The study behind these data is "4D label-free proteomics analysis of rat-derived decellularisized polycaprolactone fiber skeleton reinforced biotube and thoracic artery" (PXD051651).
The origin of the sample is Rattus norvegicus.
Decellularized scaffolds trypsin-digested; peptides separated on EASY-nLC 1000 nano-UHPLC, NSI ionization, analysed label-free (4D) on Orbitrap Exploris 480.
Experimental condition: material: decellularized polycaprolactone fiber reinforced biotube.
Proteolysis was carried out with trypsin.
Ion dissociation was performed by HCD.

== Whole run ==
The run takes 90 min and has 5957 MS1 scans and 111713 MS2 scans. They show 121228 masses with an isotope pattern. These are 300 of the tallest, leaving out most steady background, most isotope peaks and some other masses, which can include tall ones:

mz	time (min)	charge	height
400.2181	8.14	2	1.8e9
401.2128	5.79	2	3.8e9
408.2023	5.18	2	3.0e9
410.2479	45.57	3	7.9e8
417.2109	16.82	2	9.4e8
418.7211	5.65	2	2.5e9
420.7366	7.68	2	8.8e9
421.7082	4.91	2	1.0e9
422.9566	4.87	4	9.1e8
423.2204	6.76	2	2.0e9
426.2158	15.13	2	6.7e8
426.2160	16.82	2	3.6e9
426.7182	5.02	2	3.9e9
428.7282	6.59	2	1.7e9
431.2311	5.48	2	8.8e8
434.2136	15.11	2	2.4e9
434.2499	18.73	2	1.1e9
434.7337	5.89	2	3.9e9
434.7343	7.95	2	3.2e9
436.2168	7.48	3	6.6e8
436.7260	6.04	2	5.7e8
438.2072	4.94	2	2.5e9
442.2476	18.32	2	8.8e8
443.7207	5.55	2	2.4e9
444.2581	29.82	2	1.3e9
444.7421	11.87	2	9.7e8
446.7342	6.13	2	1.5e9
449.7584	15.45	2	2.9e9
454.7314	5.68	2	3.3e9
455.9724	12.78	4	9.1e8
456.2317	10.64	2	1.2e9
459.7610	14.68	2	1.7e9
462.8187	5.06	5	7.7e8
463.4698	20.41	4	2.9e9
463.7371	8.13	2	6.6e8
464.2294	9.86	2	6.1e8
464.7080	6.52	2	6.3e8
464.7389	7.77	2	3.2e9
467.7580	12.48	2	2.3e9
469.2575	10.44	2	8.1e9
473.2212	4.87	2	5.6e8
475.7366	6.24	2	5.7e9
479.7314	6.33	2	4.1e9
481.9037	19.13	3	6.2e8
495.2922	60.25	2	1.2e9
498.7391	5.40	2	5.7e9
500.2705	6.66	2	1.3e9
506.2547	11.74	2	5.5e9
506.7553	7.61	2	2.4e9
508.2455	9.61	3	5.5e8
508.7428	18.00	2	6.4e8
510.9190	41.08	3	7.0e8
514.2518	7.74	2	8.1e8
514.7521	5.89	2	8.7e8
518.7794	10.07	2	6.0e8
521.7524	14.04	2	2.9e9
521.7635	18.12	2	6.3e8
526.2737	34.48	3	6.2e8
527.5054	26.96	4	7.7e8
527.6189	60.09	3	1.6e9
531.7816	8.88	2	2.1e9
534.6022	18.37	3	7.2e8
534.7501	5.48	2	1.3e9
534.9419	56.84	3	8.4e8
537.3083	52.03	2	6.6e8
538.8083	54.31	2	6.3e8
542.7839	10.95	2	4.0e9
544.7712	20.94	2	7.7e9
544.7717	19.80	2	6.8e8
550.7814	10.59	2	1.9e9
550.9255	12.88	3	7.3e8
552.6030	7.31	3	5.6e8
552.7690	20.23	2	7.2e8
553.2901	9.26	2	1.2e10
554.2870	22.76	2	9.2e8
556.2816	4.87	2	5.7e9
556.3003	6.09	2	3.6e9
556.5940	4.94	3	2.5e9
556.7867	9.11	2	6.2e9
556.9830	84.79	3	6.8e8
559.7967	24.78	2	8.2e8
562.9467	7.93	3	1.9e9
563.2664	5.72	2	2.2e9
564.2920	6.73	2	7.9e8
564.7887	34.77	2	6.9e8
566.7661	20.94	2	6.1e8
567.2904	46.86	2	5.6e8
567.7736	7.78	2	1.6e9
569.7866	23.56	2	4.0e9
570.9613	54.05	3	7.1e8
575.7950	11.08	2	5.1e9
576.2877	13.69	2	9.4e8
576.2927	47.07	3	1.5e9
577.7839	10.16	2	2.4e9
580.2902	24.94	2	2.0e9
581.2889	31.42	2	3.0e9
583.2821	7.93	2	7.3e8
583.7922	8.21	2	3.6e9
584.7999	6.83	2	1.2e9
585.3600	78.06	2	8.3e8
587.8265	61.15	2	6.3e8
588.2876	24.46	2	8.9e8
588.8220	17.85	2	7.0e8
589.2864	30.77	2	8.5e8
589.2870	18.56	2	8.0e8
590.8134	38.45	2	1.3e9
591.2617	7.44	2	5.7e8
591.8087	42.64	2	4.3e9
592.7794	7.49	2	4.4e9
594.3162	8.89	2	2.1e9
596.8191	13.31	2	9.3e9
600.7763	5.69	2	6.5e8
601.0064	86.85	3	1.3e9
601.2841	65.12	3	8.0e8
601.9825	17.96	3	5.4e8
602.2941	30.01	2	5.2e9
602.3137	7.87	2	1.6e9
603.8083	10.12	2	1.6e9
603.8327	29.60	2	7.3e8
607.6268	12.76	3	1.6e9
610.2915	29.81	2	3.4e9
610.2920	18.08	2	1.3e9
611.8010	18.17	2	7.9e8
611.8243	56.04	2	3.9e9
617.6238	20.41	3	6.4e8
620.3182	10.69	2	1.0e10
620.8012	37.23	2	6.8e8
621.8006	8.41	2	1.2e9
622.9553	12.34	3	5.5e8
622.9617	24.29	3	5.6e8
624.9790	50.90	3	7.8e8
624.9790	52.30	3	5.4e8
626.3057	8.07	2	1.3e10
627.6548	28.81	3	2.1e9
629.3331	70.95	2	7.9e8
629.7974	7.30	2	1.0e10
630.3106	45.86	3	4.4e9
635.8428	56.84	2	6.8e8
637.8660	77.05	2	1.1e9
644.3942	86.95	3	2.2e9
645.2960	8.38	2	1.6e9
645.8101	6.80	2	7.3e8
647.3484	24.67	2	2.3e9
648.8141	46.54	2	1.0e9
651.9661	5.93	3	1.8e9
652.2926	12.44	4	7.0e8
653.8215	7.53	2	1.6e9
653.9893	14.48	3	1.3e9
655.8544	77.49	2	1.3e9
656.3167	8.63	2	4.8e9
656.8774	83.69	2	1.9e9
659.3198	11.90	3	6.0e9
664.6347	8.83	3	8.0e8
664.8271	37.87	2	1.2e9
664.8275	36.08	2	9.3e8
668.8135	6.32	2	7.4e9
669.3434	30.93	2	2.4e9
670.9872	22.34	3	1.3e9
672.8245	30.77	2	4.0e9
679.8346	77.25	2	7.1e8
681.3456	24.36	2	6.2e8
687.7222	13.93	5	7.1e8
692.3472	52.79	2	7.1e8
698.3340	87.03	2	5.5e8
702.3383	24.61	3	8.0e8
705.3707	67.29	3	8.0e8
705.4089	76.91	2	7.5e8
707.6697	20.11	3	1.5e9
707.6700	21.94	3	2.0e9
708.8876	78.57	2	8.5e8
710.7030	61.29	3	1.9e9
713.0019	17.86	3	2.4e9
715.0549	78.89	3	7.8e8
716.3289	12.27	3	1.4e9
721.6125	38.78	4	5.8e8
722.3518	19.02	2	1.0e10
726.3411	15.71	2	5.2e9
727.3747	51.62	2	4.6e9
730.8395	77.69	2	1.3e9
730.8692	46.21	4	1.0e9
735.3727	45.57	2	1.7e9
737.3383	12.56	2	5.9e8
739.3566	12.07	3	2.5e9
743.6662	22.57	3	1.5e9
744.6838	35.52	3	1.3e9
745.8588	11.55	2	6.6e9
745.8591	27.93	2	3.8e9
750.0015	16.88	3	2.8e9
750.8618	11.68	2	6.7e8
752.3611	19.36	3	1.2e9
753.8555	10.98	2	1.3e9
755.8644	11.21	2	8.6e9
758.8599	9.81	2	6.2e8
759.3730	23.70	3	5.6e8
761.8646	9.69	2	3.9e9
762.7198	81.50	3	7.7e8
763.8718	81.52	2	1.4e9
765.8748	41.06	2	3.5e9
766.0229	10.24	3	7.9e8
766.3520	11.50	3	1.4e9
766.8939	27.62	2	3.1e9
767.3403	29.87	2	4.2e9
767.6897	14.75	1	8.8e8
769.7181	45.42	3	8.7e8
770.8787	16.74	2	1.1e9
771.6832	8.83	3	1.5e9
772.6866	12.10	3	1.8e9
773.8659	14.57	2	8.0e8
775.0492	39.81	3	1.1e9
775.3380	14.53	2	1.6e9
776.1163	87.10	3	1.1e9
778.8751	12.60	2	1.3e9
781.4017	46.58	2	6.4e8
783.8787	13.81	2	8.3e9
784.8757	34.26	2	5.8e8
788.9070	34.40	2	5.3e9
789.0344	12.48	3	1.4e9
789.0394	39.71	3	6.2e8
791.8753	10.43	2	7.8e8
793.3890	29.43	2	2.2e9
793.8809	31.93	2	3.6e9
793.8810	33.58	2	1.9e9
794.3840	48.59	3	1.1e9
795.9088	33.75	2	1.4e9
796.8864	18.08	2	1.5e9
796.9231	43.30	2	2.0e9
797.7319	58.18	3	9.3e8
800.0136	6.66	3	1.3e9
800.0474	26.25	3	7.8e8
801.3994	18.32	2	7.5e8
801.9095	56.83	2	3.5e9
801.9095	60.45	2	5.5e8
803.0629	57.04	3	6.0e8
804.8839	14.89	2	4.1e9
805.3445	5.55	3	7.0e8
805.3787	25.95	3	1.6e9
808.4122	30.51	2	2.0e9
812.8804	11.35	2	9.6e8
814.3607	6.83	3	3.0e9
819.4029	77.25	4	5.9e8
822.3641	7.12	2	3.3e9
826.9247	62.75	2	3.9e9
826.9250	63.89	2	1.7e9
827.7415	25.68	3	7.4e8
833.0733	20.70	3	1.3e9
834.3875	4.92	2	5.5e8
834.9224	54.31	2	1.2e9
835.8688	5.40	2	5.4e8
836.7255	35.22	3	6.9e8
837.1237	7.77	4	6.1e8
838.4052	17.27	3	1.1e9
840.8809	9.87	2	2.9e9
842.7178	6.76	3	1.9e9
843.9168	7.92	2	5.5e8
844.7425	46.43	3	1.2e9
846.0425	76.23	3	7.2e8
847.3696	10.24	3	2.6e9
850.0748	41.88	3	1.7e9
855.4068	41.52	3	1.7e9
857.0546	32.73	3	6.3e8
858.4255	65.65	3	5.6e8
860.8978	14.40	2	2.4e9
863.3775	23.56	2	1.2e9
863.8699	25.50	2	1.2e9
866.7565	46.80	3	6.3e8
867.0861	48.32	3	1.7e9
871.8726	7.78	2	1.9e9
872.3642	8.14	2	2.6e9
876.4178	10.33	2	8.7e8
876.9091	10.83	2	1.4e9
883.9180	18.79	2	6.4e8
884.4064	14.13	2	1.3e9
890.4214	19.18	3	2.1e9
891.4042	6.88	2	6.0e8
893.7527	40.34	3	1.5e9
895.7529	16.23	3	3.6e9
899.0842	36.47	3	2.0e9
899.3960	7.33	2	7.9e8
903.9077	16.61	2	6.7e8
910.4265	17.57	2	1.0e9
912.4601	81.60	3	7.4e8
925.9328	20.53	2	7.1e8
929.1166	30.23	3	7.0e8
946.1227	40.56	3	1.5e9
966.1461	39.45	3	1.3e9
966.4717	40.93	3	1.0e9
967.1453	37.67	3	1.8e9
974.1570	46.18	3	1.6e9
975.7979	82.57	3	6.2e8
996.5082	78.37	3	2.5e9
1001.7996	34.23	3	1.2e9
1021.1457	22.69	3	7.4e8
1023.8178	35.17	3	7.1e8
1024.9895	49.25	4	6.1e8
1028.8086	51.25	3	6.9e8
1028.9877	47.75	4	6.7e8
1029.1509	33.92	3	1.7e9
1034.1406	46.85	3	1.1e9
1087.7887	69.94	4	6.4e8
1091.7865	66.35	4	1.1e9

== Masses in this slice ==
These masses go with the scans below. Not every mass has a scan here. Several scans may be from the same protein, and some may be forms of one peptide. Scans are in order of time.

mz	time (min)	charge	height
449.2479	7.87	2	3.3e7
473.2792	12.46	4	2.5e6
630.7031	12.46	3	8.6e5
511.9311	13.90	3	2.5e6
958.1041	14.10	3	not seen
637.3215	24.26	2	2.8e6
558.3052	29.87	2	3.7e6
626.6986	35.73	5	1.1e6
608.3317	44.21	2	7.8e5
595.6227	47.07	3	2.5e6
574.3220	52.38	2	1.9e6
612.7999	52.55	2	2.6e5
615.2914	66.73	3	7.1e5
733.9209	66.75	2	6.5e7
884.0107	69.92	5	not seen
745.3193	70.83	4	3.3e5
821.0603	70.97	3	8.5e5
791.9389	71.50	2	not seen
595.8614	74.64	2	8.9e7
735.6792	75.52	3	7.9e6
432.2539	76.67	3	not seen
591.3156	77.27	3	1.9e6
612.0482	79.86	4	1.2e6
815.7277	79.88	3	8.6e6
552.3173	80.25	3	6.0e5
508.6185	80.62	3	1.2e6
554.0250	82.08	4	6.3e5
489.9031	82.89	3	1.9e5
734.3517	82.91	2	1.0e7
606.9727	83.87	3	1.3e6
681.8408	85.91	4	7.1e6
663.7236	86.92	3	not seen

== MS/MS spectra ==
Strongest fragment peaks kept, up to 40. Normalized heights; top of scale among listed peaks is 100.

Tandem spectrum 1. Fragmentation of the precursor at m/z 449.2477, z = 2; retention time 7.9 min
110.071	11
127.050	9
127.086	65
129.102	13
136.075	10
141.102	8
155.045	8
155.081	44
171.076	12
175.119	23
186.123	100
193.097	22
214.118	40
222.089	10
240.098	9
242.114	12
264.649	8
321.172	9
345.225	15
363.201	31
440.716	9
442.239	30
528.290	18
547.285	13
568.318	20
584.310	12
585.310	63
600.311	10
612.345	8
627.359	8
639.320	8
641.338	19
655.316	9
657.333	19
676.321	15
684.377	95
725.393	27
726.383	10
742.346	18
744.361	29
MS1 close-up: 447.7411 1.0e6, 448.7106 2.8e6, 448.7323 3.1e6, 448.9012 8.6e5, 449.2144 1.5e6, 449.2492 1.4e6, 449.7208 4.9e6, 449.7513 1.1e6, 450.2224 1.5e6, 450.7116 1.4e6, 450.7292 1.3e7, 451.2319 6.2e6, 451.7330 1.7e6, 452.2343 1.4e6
Rank 1: none found

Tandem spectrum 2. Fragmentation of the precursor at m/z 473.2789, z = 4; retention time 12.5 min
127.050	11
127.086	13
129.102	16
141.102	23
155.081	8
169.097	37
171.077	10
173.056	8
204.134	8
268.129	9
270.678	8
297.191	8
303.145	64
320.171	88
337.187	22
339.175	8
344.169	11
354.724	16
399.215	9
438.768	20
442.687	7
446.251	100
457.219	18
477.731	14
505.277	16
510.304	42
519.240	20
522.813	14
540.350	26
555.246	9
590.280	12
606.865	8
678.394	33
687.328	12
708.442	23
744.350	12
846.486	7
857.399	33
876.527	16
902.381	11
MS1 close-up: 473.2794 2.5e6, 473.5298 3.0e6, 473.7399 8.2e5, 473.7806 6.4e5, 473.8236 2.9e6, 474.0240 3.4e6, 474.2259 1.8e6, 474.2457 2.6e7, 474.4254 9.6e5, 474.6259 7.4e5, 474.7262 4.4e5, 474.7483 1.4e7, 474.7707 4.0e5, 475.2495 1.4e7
Rank 1: KPAAAAPAPAPAPAPAPAKPK, probability 90%
Protein: Myosin light chain 1/3, skeletal muscle isoform (Myl1, P02600)
Matched peaks: 129.102 y1-H2O, 270.678 y5^2+, 297.191 b3, 337.187 internal APAP, 354.724 y7^2+, 438.768 y9^2+, 505.277 internal PAPAPA, 510.304 b6, 522.813 y11^2+, 540.350 y5, 606.865 y13^2+, 678.394 b8, 708.442 y7, 846.486 b10, 876.527 y9

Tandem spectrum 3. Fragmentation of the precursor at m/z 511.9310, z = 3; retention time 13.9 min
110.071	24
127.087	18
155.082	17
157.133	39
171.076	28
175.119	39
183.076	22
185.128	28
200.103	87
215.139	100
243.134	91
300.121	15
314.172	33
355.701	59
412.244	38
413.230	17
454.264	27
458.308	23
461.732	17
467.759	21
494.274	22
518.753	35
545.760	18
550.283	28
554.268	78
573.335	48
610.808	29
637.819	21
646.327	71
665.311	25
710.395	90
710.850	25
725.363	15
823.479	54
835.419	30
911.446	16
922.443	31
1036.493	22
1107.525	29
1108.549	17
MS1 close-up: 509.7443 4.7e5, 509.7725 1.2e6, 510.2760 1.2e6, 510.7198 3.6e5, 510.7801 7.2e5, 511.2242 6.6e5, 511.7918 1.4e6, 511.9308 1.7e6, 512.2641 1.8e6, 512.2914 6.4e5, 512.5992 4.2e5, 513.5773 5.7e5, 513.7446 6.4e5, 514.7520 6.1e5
Rank 1: LEAIANSGLDHTHR, probability 99%
Protein: Choline transporter-like protein 1 (Slc44a1, Q8VII6)
Matched peaks: 110.071 immonium H, 157.133 internal AI-CO, 175.119 y1, 185.128 internal AI, 215.139 a2, 243.134 b2, 314.172 b3, 413.230 y3, 461.732 y8^2+, 518.753 y9^2+, 545.760 y10-NH3^2+, 550.283 y4, 554.268 y10^2+, 610.808 y11^2+, 637.819 y12-NH3^2+, 646.327 y12^2+, 665.311 y5, 710.850 y13^2+, 835.419 y7, 922.443 y8, 1036.493 y9, 1107.525 y10

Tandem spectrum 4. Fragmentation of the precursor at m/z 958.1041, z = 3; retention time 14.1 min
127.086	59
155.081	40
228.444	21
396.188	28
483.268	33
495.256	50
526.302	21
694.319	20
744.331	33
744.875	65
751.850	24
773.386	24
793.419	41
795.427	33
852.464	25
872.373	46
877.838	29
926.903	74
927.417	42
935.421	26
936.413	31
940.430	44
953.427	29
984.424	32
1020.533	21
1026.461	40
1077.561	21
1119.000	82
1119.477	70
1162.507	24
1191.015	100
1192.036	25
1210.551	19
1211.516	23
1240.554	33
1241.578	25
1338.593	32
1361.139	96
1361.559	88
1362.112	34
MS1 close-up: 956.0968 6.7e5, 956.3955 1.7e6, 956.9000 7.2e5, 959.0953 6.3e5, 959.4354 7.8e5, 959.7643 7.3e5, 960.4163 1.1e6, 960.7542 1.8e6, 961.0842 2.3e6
Rank 1: none found

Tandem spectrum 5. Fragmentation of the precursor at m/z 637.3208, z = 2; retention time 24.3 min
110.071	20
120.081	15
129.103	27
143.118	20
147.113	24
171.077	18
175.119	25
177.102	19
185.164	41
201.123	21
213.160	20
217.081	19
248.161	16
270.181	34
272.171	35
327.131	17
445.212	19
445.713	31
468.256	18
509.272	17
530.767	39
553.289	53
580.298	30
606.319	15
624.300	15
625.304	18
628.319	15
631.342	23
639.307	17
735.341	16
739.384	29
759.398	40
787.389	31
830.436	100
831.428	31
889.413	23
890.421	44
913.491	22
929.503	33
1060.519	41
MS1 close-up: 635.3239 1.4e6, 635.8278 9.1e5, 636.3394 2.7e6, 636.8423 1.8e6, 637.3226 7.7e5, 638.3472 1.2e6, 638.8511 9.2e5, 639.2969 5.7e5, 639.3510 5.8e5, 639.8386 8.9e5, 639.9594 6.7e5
Rank 1: GASEVAQEVEVR, probability 90%
Protein: Alpha-1-macroglobulin (A1m, Q63041)
Matched peaks: 175.119 y1, 327.131 b4-H2O, 628.319 precursor-H2O^2+, 631.342 y5, 759.398 y6, 830.436 y7, 929.503 y8

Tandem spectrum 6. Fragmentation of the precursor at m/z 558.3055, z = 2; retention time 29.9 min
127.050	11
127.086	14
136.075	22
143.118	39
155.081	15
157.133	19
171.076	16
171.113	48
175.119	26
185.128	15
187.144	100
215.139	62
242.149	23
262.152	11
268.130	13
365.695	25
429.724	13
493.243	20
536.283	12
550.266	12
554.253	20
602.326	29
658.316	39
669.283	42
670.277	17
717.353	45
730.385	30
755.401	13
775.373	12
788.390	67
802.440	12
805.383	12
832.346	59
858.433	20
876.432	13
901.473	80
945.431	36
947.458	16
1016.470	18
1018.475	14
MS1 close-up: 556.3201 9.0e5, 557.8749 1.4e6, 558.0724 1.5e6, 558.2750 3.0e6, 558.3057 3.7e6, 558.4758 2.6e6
Rank 1: TLLADQGEIR, probability 90%
Protein: Metastasis-associated gene family, member 2 (Mta2, B2GV01)
Matched peaks: 175.119 y1, 187.144 a2, 215.139 b2, 602.326 y5, 717.353 y6, 788.390 y7, 901.473 y8

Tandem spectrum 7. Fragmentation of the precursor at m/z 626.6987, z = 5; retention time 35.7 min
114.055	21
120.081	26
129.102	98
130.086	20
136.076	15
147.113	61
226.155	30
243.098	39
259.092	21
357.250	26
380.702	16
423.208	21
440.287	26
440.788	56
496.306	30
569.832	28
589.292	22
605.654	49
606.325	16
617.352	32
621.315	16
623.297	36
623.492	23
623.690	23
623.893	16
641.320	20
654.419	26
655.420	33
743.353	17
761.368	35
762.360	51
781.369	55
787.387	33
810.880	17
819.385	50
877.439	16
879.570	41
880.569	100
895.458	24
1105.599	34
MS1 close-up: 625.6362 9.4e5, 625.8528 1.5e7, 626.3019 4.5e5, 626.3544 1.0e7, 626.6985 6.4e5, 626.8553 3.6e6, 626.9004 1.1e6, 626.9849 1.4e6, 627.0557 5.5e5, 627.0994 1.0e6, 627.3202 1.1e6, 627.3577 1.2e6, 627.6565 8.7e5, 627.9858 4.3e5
Rank 1: no peptide assigned

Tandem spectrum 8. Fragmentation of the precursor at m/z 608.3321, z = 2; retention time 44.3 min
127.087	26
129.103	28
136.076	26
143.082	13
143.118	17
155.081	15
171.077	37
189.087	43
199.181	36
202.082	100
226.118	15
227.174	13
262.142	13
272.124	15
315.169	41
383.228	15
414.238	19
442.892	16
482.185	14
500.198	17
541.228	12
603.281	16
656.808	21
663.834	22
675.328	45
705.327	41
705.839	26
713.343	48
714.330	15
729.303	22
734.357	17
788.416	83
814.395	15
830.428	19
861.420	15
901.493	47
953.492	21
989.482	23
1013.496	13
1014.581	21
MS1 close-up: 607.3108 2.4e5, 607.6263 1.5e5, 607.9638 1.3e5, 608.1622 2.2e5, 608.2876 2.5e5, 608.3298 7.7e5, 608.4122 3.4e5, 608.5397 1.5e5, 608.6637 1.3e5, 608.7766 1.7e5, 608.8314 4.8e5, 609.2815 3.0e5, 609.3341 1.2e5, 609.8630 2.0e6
Rank 1: SNLLIDQAVDK, probability 99%
Protein: Alpha-1-macroglobulin (A1m, Q63041)
Matched peaks: 129.103 y1-H2O, 202.082 b2, 262.142 y2, 315.169 b3, 414.238 y4-H2O, 675.328 y6, 788.416 y7, 901.493 y8, 1014.581 y9

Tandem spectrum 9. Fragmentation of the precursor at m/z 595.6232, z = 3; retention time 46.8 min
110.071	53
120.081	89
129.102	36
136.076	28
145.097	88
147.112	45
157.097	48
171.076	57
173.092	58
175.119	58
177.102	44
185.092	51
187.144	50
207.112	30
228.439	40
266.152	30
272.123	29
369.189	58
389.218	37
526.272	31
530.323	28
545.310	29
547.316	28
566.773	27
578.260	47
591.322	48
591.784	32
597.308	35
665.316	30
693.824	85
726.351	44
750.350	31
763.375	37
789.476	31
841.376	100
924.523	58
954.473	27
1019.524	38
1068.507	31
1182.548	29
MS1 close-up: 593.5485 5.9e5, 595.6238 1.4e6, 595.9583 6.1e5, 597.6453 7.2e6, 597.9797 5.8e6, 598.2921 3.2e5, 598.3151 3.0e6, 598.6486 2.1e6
Rank 1: SPTIGFNNLDEAHVDR, probability 99%
Protein: IQ motif containing GTPase activating protein 2 (Iqgap2, A0A8I6AM38)
Matched peaks: 110.071 immonium H, 120.081 immonium F, 157.097 a2, 175.119 y1, 185.092 b2, 389.218 y3, 526.272 y4, 591.784 y10^2+, 597.308 y5, 665.316 y11^2+, 693.824 y12^2+, 726.351 y6, 841.376 y7, 954.473 y8, 1068.507 y9, 1182.548 y10

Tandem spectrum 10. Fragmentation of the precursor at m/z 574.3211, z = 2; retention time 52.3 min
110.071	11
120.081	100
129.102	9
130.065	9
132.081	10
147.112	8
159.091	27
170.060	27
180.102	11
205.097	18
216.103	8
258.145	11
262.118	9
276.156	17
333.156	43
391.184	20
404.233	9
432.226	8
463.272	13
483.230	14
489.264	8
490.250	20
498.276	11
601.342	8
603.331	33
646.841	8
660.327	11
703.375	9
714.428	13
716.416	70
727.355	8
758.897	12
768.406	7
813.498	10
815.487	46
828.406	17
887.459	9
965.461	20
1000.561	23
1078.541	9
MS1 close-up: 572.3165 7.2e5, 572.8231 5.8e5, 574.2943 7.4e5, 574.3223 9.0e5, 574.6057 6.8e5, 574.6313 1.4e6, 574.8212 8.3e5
Rank 1: FGQVLLVDEK, probability 99%
Protein: Alpha-1-macroglobulin (A1m, Q63041)
Matched peaks: 120.081 immonium F, 129.102 y1-H2O, 147.112 y1, 205.097 b2, 258.145 y2-H2O, 276.156 y2, 333.156 b3, 391.184 y3, 404.233 a4, 432.226 b4, 463.272 y8-H2O^2+, 490.250 y4, 603.331 y5, 716.416 y6, 815.487 y7, 1000.561 y9

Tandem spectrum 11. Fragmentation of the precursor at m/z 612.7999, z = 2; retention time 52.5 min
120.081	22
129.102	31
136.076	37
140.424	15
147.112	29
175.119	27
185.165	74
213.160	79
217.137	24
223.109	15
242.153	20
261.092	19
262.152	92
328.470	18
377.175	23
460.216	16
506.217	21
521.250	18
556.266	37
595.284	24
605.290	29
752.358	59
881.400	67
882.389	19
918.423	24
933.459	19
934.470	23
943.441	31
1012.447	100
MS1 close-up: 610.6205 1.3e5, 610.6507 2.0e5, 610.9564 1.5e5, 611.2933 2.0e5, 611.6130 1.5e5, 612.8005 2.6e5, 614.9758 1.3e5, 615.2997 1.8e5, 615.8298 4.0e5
Rank 1: VLMEFVEN(deam)SR, probability 99%
Protein: Choline transporter-like protein 1 (Slc44a1, Q8VII6)
Matched peaks: 120.081 immonium F, 175.119 y1, 185.165 a2, 213.160 b2, 261.092 internal ME, 262.152 y2, 377.175 y3, 506.217 y4, 605.290 y5, 752.358 y6, 881.400 y7, 1012.447 y8

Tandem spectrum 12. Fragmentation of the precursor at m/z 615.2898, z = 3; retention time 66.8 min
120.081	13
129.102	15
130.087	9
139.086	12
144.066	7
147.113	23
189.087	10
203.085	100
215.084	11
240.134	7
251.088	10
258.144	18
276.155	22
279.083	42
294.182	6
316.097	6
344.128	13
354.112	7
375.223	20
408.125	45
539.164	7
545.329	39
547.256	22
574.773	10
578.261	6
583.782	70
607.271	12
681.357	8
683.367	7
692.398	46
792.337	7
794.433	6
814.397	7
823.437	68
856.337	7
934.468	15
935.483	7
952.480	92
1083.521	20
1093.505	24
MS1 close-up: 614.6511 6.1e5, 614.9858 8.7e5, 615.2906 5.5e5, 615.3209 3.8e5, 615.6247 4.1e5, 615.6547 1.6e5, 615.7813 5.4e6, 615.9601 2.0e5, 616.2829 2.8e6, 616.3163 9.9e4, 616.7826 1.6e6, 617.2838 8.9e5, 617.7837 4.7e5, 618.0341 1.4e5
Rank 1: DTDIEKDESQFLEFK, probability 90%
Protein: Sterile alpha motif domain containing 9 like (Samd9l, A0A8I6AKY8)
Matched peaks: 120.081 immonium F, 129.102 y1-H2O, 130.087 y1-NH3, 147.113 y1, 189.087 a2, 294.182 y2, 683.367 y5, 814.397 y13^2+
Likely interfering peptide: M(ox)MEMFGLVEK/2 at m/z 615.78, with 276.155 y2, 279.083 b2, 375.223 y3, 408.125 b3, 539.164 b4, 545.329 y5, 692.398 y6, 823.437 y7, 856.337 b7, 952.480 y8, 1083.521 y9

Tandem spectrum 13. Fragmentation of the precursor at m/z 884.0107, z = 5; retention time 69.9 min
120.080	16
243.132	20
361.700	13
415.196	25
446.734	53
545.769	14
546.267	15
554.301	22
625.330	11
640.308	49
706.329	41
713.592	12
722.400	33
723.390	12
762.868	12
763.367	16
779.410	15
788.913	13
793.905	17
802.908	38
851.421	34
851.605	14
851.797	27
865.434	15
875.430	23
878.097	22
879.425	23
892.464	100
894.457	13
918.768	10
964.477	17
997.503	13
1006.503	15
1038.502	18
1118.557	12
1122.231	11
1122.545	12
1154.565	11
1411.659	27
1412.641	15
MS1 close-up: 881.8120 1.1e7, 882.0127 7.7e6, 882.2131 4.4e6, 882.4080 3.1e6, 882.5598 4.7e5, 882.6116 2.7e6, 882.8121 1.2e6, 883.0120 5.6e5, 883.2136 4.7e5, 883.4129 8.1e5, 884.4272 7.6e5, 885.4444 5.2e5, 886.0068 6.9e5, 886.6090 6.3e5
Rank 1: unidentified

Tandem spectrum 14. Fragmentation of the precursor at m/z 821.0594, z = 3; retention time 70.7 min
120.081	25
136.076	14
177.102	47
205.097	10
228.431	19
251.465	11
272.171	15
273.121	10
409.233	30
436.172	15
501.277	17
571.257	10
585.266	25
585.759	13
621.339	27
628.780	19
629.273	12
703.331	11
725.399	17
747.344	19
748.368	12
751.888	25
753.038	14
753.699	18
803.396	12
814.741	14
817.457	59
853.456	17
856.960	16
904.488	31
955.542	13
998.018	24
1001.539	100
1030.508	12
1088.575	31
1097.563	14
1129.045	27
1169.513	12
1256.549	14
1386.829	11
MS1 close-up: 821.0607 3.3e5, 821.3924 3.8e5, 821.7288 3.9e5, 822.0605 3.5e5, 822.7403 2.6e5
Rank 1: GFPC(cam)SLEHM(ox)LGQSPSPVSYVPR, probability 90%
Protein: UDP-glucuronosyltransferase (Ugt1a6a, Q6T5E9)
Matched peaks: 120.081 immonium F, 136.076 immonium Y, 177.102 a2, 205.097 b2, 272.171 y2, 273.121 internal GQS, 409.233 y7^2+, 501.277 y9^2+, 585.759 b10-H2O^2+, 621.339 y5, 817.457 y7, 904.488 y8, 1001.539 y9, 1088.575 y10, 1129.045 y20^2+

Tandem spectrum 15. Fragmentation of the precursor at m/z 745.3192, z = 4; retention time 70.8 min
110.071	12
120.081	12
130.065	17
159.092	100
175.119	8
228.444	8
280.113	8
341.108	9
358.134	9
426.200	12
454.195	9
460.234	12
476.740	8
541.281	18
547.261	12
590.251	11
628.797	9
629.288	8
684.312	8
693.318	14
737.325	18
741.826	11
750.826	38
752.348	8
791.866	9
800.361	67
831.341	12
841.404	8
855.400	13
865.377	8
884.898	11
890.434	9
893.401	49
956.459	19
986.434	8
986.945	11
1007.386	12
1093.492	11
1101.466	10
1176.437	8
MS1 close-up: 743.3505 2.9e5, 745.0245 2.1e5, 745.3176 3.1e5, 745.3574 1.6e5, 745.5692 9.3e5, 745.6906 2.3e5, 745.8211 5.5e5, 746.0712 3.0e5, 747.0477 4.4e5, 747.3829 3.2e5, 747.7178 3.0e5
Rank 1: QNN(deam)IC(cam)FDNWWVDEYHTQADHSAAR, probability 50%; QN(deam)NIC(cam)FDNWWVDEYHTQADHSAAR, probability 45%
The site of the modification is ambiguous.
Protein: Alpha-1-macroglobulin (A1m, Q63041)
Matched peaks under the best match: 110.071 immonium H, 120.081 immonium F, 159.092 immonium W, 175.119 y1, 341.108 b3-NH3, 358.134 b3, 454.195 b4-NH3, 541.281 y5, 547.261 y10^2+, 628.797 y11^2+, 684.312 y12-H2O^2+, 693.318 y12^2+, 741.826 y13-H2O^2+, 750.826 y13^2+, 800.361 y14^2+, 855.400 y8, 884.898 y15-NH3^2+, 893.401 y15^2+, 956.459 y9, 986.434 y16^2+, 1007.386 b8, 1093.492 y10, 1176.437 b9-NH3

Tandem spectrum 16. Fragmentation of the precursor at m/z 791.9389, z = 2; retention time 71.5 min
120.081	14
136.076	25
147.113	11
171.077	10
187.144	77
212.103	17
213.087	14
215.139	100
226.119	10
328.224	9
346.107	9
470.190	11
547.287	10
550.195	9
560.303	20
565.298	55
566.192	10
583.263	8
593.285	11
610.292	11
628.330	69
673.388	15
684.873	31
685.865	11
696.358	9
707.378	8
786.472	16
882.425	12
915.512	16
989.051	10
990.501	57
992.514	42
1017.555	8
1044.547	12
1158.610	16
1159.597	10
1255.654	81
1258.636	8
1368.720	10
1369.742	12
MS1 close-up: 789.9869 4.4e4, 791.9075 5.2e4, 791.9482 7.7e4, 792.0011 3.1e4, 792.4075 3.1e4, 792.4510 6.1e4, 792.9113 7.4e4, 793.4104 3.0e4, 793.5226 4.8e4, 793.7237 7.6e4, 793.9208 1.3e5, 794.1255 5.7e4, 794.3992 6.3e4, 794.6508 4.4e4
Rank 1: TILPNEELIADVQK, probability 99%
Protein: Alpha-1-macroglobulin (A1m, Q63041)
Matched peaks: 147.113 y1, 187.144 a2, 212.103 internal PN, 215.139 b2, 328.224 b3, 470.190 internal PNEE, 560.303 y5, 628.330 y11^2+, 673.388 y6, 684.873 y12^2+, 696.358 internal PNEELI, 786.472 y7, 915.512 y8, 1044.547 y9, 1158.610 y10, 1255.654 y11

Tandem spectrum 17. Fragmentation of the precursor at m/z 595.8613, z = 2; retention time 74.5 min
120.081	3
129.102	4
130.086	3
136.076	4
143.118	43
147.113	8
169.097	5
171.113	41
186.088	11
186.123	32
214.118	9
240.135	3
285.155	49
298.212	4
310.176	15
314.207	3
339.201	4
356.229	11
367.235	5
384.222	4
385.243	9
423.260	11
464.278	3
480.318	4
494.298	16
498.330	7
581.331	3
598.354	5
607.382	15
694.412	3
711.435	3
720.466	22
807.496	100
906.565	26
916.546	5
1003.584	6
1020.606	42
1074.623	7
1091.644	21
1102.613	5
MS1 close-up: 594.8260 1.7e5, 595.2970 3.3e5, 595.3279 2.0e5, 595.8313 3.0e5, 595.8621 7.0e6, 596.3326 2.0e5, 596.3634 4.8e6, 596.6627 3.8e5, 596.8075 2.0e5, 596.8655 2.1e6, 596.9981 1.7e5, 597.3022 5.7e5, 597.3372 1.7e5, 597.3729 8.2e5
Rank 1: VANVSLLALYK, probability 99%
Protein: Small ribosomal subunit protein uS12 (Rps23, P62268)
Matched peaks: 129.102 y1-H2O, 130.086 y1-NH3, 136.076 immonium Y, 143.118 a2, 147.113 y1, 171.113 b2, 186.088 internal AN, 186.123 internal NV-CO, 214.118 internal NV, 285.155 b3, 298.212 internal LLA, 310.176 y2, 314.207 internal SLL, 356.229 a4, 384.222 b4, 385.243 internal SLLA, 423.260 y3, 494.298 y4, 607.382 y5, 720.466 y6, 807.496 y7, 906.565 y8, 1003.584 y9-NH3, 1020.606 y9, 1074.623 y10-NH3, 1091.644 y10

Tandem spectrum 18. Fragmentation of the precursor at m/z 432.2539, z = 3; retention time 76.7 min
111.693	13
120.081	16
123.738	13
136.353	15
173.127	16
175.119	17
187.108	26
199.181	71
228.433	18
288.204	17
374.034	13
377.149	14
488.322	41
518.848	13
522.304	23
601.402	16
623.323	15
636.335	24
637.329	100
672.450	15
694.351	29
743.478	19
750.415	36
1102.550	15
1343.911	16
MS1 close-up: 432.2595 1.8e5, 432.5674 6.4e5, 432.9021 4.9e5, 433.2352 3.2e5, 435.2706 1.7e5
Rank 1: DVSHLAALSLLR, probability 99%
Protein: NHS-like 2 (Nhsl2, A0ABK0LAX7)
Matched peaks: 175.119 y1, 187.108 a2, 288.204 y2, 488.322 y4, 601.402 y5, 623.323 b6, 672.450 y6, 694.351 b7, 743.478 y7

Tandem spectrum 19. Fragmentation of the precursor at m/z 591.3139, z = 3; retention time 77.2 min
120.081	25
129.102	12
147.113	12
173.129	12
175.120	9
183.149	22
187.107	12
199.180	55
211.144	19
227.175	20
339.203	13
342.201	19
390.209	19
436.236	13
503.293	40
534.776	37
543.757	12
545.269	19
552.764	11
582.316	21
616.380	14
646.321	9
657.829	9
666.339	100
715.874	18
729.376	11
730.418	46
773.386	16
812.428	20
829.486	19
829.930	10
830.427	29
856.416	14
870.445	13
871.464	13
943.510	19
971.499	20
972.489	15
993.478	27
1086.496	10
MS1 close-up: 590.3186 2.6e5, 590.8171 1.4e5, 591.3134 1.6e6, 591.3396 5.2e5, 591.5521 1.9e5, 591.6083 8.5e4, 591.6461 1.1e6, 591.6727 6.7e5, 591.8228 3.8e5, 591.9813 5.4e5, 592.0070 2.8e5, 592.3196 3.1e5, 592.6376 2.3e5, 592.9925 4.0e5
Rank 1: ILDVPLQHSDFFNVK, probability 90%
Protein: Mitochondrial ribosomal protein S2 (Mrps2, A0ABK0L579)
Matched peaks: 120.081 immonium F, 129.102 y1-H2O, 147.113 y1, 183.149 internal PL-CO, 199.180 a2, 211.144 internal PL, 227.175 b2, 339.203 internal PLQ, 342.201 b3, 657.829 y11-NH3^2+, 666.339 y11^2+, 715.874 y12^2+, 773.386 y13^2+, 829.930 y14^2+, 856.416 y7, 993.478 y8
Likely interfering peptide: TKGVDEVTIVNILTNR/3 at m/z 591.34, with 175.120 y1, 390.209 y3, 503.293 y4, 616.380 y5, 729.376 b7, 730.418 y6, 829.486 y7, 830.427 b8, 943.510 b9

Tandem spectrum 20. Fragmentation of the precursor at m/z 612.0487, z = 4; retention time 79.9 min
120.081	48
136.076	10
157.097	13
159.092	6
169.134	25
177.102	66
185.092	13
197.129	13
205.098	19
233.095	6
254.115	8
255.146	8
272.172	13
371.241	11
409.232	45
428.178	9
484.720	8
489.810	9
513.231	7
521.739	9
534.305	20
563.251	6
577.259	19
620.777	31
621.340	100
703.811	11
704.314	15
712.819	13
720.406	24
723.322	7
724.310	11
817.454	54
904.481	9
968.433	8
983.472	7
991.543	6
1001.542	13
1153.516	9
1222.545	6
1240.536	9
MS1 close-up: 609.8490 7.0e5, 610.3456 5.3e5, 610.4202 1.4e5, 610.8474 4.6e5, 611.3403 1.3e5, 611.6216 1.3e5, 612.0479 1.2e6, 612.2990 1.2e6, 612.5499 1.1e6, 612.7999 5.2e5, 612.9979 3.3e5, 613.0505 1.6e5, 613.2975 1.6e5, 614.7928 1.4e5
Compared with scan 14, this peptide measures about 15.99 Da lighter. Shared peaks include scan 14's b2, y2, y5, y7, y7^2+, y8 and y9.
Rank 1: GFPC(cam)SLEHMLGQSPSPVSYVPR, probability 90%
Protein: UDP-glucuronosyltransferase (Ugt1a6a, Q6T5E9)
Matched peaks: 120.081 immonium F, 136.076 immonium Y, 157.097 internal SP-CO, 169.134 internal PV-CO, 177.102 a2, 185.092 internal SP, 197.129 internal PV, 205.098 b2, 255.146 y2-NH3, 272.172 y2, 371.241 y3, 409.232 y7^2+, 534.305 y4, 621.340 y5, 720.406 y6, 724.310 internal PC(cam)SLEH, 817.454 y7, 904.481 y8, 1001.542 y9

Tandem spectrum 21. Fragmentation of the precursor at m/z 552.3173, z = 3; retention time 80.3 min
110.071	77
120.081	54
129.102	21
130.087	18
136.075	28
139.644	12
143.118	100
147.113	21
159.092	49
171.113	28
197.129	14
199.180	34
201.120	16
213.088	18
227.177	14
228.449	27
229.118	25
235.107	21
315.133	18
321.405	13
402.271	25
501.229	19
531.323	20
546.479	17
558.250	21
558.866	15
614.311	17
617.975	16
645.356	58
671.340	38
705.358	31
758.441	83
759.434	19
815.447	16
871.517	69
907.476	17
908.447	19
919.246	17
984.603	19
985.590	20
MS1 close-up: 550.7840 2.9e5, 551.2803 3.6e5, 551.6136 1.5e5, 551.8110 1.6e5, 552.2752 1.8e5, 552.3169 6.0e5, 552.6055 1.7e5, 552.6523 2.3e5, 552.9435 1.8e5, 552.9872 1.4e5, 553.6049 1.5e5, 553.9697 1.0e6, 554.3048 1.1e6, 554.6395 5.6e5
Rank 1: AVSEGNLLLLNEALAK, probability 99%
Protein: PCI domain-containing protein 2 (Pcid2, A0ABK0LYJ9)
Matched peaks: 129.102 y1-H2O, 130.087 y1-NH3, 143.118 a2, 147.113 y1, 171.113 b2, 199.180 internal LL-CO, 201.120 y2-NH3, 227.177 internal LL, 402.271 y4, 558.250 b6, 645.356 y6, 671.340 b7, 758.441 y7, 871.517 y8, 984.603 y9

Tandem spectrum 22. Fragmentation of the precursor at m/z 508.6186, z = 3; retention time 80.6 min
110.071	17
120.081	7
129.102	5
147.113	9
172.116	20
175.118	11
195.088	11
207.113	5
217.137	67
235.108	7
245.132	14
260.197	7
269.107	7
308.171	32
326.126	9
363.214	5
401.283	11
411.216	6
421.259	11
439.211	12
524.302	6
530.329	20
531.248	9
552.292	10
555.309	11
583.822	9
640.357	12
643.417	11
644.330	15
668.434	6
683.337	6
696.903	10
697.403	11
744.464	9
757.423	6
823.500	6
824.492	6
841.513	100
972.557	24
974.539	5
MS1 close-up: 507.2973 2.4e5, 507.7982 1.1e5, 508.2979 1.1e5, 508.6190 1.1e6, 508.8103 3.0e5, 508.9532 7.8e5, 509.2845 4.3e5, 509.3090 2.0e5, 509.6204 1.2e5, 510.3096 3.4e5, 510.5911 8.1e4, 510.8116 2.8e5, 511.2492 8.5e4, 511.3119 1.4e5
Rank 1: MLLGHMPTIELLR, probability 99%
Protein: PCI domain-containing protein 2 (Pcid2, A0ABK0LYJ9)
Matched peaks: 110.071 immonium H, 175.118 y1, 195.088 internal GH, 217.137 a2, 245.132 b2, 269.107 internal HM, 308.171 internal LGH, 326.126 internal GHM, 401.283 y3, 421.259 y7^2+, 439.211 internal LGHM, 524.302 a5, 530.329 y4, 552.292 b5, 555.309 y9^2+, 583.822 y10^2+, 640.357 y11^2+, 643.417 y5, 683.337 b6, 696.903 y12^2+, 697.403 y12^2+ isotope, 744.464 y6, 823.500 y7-H2O, 824.492 y7-NH3, 841.513 y7, 972.557 y8

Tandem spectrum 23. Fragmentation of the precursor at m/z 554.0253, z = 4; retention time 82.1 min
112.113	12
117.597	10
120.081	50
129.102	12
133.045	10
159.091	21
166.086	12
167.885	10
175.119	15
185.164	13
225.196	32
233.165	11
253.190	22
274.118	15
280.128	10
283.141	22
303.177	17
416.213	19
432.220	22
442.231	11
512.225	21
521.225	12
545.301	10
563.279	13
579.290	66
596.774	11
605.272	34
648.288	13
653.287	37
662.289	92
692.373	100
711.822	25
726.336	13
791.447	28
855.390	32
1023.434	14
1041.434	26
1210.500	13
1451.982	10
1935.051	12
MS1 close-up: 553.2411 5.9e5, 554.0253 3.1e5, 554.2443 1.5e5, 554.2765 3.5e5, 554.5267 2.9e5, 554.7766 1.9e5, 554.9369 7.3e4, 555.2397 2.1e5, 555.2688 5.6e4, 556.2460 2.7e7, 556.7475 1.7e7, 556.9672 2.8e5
Rank 1: EHDFFHLDPANVVLFEQR, probability 99%
Protein: UDP-N-acetylhexosamine pyrophosphorylase-like protein 1 (Uap1l1, B5DEH4)
Matched peaks: 120.081 immonium F, 175.119 y1, 283.141 internal PAN, 303.177 y2, 432.220 y3, 512.225 b8-H2O^2+, 521.225 b8^2+, 579.290 y4, 605.272 b10^2+, 653.287 b11-H2O^2+, 662.289 b11^2+, 692.373 y5, 711.822 b12^2+, 791.447 y6, 1023.434 b8-H2O, 1041.434 b8

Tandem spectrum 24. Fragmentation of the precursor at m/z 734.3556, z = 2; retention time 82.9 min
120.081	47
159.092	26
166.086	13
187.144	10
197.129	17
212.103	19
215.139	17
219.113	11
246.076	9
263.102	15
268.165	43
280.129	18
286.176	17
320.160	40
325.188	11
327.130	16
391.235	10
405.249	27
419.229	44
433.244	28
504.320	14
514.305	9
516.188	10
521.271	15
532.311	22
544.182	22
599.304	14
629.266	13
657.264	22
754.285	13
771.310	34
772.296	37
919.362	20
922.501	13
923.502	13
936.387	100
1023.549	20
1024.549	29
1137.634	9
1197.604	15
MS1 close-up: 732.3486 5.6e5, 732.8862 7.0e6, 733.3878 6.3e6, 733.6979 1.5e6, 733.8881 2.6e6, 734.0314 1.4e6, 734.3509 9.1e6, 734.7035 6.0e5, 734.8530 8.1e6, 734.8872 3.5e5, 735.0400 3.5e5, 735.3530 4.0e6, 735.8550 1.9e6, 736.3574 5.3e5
Rank 1: ITAFVPNDGC(cam)LNF, probability 90%
Protein: Small ribosomal subunit protein uS12 (Rps23, P62268)
Matched peaks: 120.081 immonium F, 166.086 y1, 187.144 a2, 197.129 b2-H2O, 212.103 internal PN, 215.139 b2, 219.113 internal AF, 263.102 y2-NH3, 268.165 b3-H2O, 280.129 y2, 286.176 b3, 320.160 internal TAF, 327.130 internal PND, 405.249 a4, 419.229 internal TAFV, 433.244 b4, 504.320 a5, 514.305 b5-H2O, 532.311 b5, 544.182 internal PNDGC(cam), 657.264 internal PNDGC(cam)L, 919.362 y8-NH3, 936.387 y8

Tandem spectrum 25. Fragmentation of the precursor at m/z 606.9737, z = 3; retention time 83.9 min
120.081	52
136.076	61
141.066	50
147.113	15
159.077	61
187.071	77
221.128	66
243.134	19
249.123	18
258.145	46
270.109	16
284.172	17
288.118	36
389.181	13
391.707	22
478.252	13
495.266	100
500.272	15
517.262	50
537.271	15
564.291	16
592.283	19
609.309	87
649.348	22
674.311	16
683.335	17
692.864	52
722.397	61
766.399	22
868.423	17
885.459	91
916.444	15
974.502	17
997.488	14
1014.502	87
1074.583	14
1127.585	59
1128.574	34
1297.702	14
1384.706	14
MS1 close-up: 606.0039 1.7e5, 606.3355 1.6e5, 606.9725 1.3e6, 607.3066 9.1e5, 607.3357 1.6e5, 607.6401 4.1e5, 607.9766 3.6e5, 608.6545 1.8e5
Rank 1: ADTFSGLLEYLNPNHK, probability 99%
Protein: Sterile alpha motif domain containing 9 like (Samd9l, A0A8I6AKY8)
Matched peaks: 120.081 immonium F, 136.076 immonium Y, 147.113 y1, 159.077 a2, 187.071 b2, 221.128 internal TF-CO, 243.134 internal LE, 249.123 internal TF, 258.145 internal SGL, 270.109 b3-H2O, 284.172 y2, 288.118 b3, 495.266 y4, 564.291 y9^2+, 592.283 y5-NH3, 609.309 y5, 649.348 y11^2+, 674.311 b7-H2O, 692.864 y12^2+, 722.397 y6, 766.399 y13^2+, 868.423 y7-NH3, 885.459 y7, 916.444 b9-H2O, 997.488 y8-NH3, 1014.502 y8, 1127.585 y9, 1297.702 y11, 1384.706 y12

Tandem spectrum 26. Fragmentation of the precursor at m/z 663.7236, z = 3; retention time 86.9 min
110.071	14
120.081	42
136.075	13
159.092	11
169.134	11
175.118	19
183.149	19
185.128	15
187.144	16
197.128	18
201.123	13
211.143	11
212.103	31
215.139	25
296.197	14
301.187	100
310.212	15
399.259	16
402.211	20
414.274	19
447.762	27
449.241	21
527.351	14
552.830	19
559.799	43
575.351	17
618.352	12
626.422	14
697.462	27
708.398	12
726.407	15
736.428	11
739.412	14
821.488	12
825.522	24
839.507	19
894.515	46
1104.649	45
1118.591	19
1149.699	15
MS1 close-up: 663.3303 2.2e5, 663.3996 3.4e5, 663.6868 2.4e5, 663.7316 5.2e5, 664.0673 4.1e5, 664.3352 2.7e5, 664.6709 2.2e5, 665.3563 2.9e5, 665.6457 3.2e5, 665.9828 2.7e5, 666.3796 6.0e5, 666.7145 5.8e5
Rank 1: ITIALLEMPLPVTHSVVR, probability 90%
Protein: Alpha-1-macroglobulin (A1m, Q63041)
Matched peaks: 110.071 immonium H, 175.118 y1, 187.144 a2, 197.128 b2-H2O, 215.139 b2, 310.212 b3-H2O, 399.259 b4, 447.762 y8^2+, 552.830 y10^2+, 618.352 y11^2+, 739.412 y13^2+, 894.515 y8, 1104.649 y10

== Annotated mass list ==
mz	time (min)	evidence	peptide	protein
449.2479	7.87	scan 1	no label	-
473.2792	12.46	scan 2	KPAAAAPAPAPAPAPAPAKPK	Myl1
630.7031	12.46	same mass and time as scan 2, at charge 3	KPAAAAPAPAPAPAPAPAKPK	Myl1
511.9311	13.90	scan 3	LEAIANSGLDHTHR	Slc44a1
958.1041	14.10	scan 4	no label	-
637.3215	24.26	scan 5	GASEVAQEVEVR	A1m
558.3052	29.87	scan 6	TLLADQGEIR	Mta2
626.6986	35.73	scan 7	no label	-
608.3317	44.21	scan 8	SNLLIDQAVDK	A1m
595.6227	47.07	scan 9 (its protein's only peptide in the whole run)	SPTIGFNNLDEAHVDR	Iqgap2 (rests on one peptide)
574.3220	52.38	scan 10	FGQVLLVDEK	A1m
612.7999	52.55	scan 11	VLMEFVEN(deam)SR	Slc44a1
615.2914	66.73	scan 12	DTDIEKDESQFLEFK	Samd9l
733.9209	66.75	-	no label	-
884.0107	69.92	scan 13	no label	-
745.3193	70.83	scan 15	QNN(deam)IC(cam)FDNWWVDEYHTQADHSAAR (site uncertain)	A1m
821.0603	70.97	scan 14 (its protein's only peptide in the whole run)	GFPC(cam)SLEHM(ox)LGQSPSPVSYVPR	Ugt1a6a (rests on one peptide)
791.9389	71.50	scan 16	TILPNEELIADVQK	A1m
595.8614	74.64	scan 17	VANVSLLALYK	Rps23
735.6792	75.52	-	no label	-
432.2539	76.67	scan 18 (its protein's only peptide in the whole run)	DVSHLAALSLLR	Nhsl2 (rests on one peptide)
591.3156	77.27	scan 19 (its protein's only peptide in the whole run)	ILDVPLQHSDFFNVK	Mrps2 (rests on one peptide)
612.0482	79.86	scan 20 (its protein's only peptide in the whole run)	GFPC(cam)SLEHMLGQSPSPVSYVPR	Ugt1a6a (rests on one peptide)
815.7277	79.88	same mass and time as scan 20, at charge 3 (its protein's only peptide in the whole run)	GFPC(cam)SLEHMLGQSPSPVSYVPR	Ugt1a6a (rests on one peptide)
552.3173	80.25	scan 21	AVSEGNLLLLNEALAK	Pcid2
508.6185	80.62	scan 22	MLLGHMPTIELLR	Pcid2
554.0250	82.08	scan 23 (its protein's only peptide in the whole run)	EHDFFHLDPANVVLFEQR	Uap1l1 (rests on one peptide)
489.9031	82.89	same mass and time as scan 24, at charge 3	ITAFVPNDGC(cam)LNF	Rps23
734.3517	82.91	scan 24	ITAFVPNDGC(cam)LNF	Rps23
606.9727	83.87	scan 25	ADTFSGLLEYLNPNHK	Samd9l
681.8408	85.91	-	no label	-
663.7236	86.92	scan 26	ITIALLEMPLPVTHSVVR	A1m

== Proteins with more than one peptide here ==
- Scans 3 and 11: 2 peptides of Choline transporter-like protein 1 (Slc44a1, Q8VII6). These scans cover residues 75-88 and 620-629 of its 656 residues.
- Scans 5, 8, 10, 15, 16 and 26: 6 peptides of Alpha-1-macroglobulin (A1m, Q63041). These scans cover residues 71-81, 365-374, 426-449, 543-556, 731-742 and 1120-1137 of its 1500 residues.
- Scans 12 and 25: 2 peptides of Sterile alpha motif domain containing 9 like (Samd9l, A0A8I6AKY8). These scans cover residues 656-670 and 1323-1338 of its 1574 residues.
- Scans 17 and 24: 2 peptides of Small ribosomal subunit protein uS12 (Rps23, P62268). These scans cover residues 81-93 and 125-135 of its 143 residues.
- Scans 21 and 22: 2 peptides of PCI domain-containing protein 2 (Pcid2, A0ABK0LYJ9). These scans cover residues 260-272 and 285-300 of its 414 residues.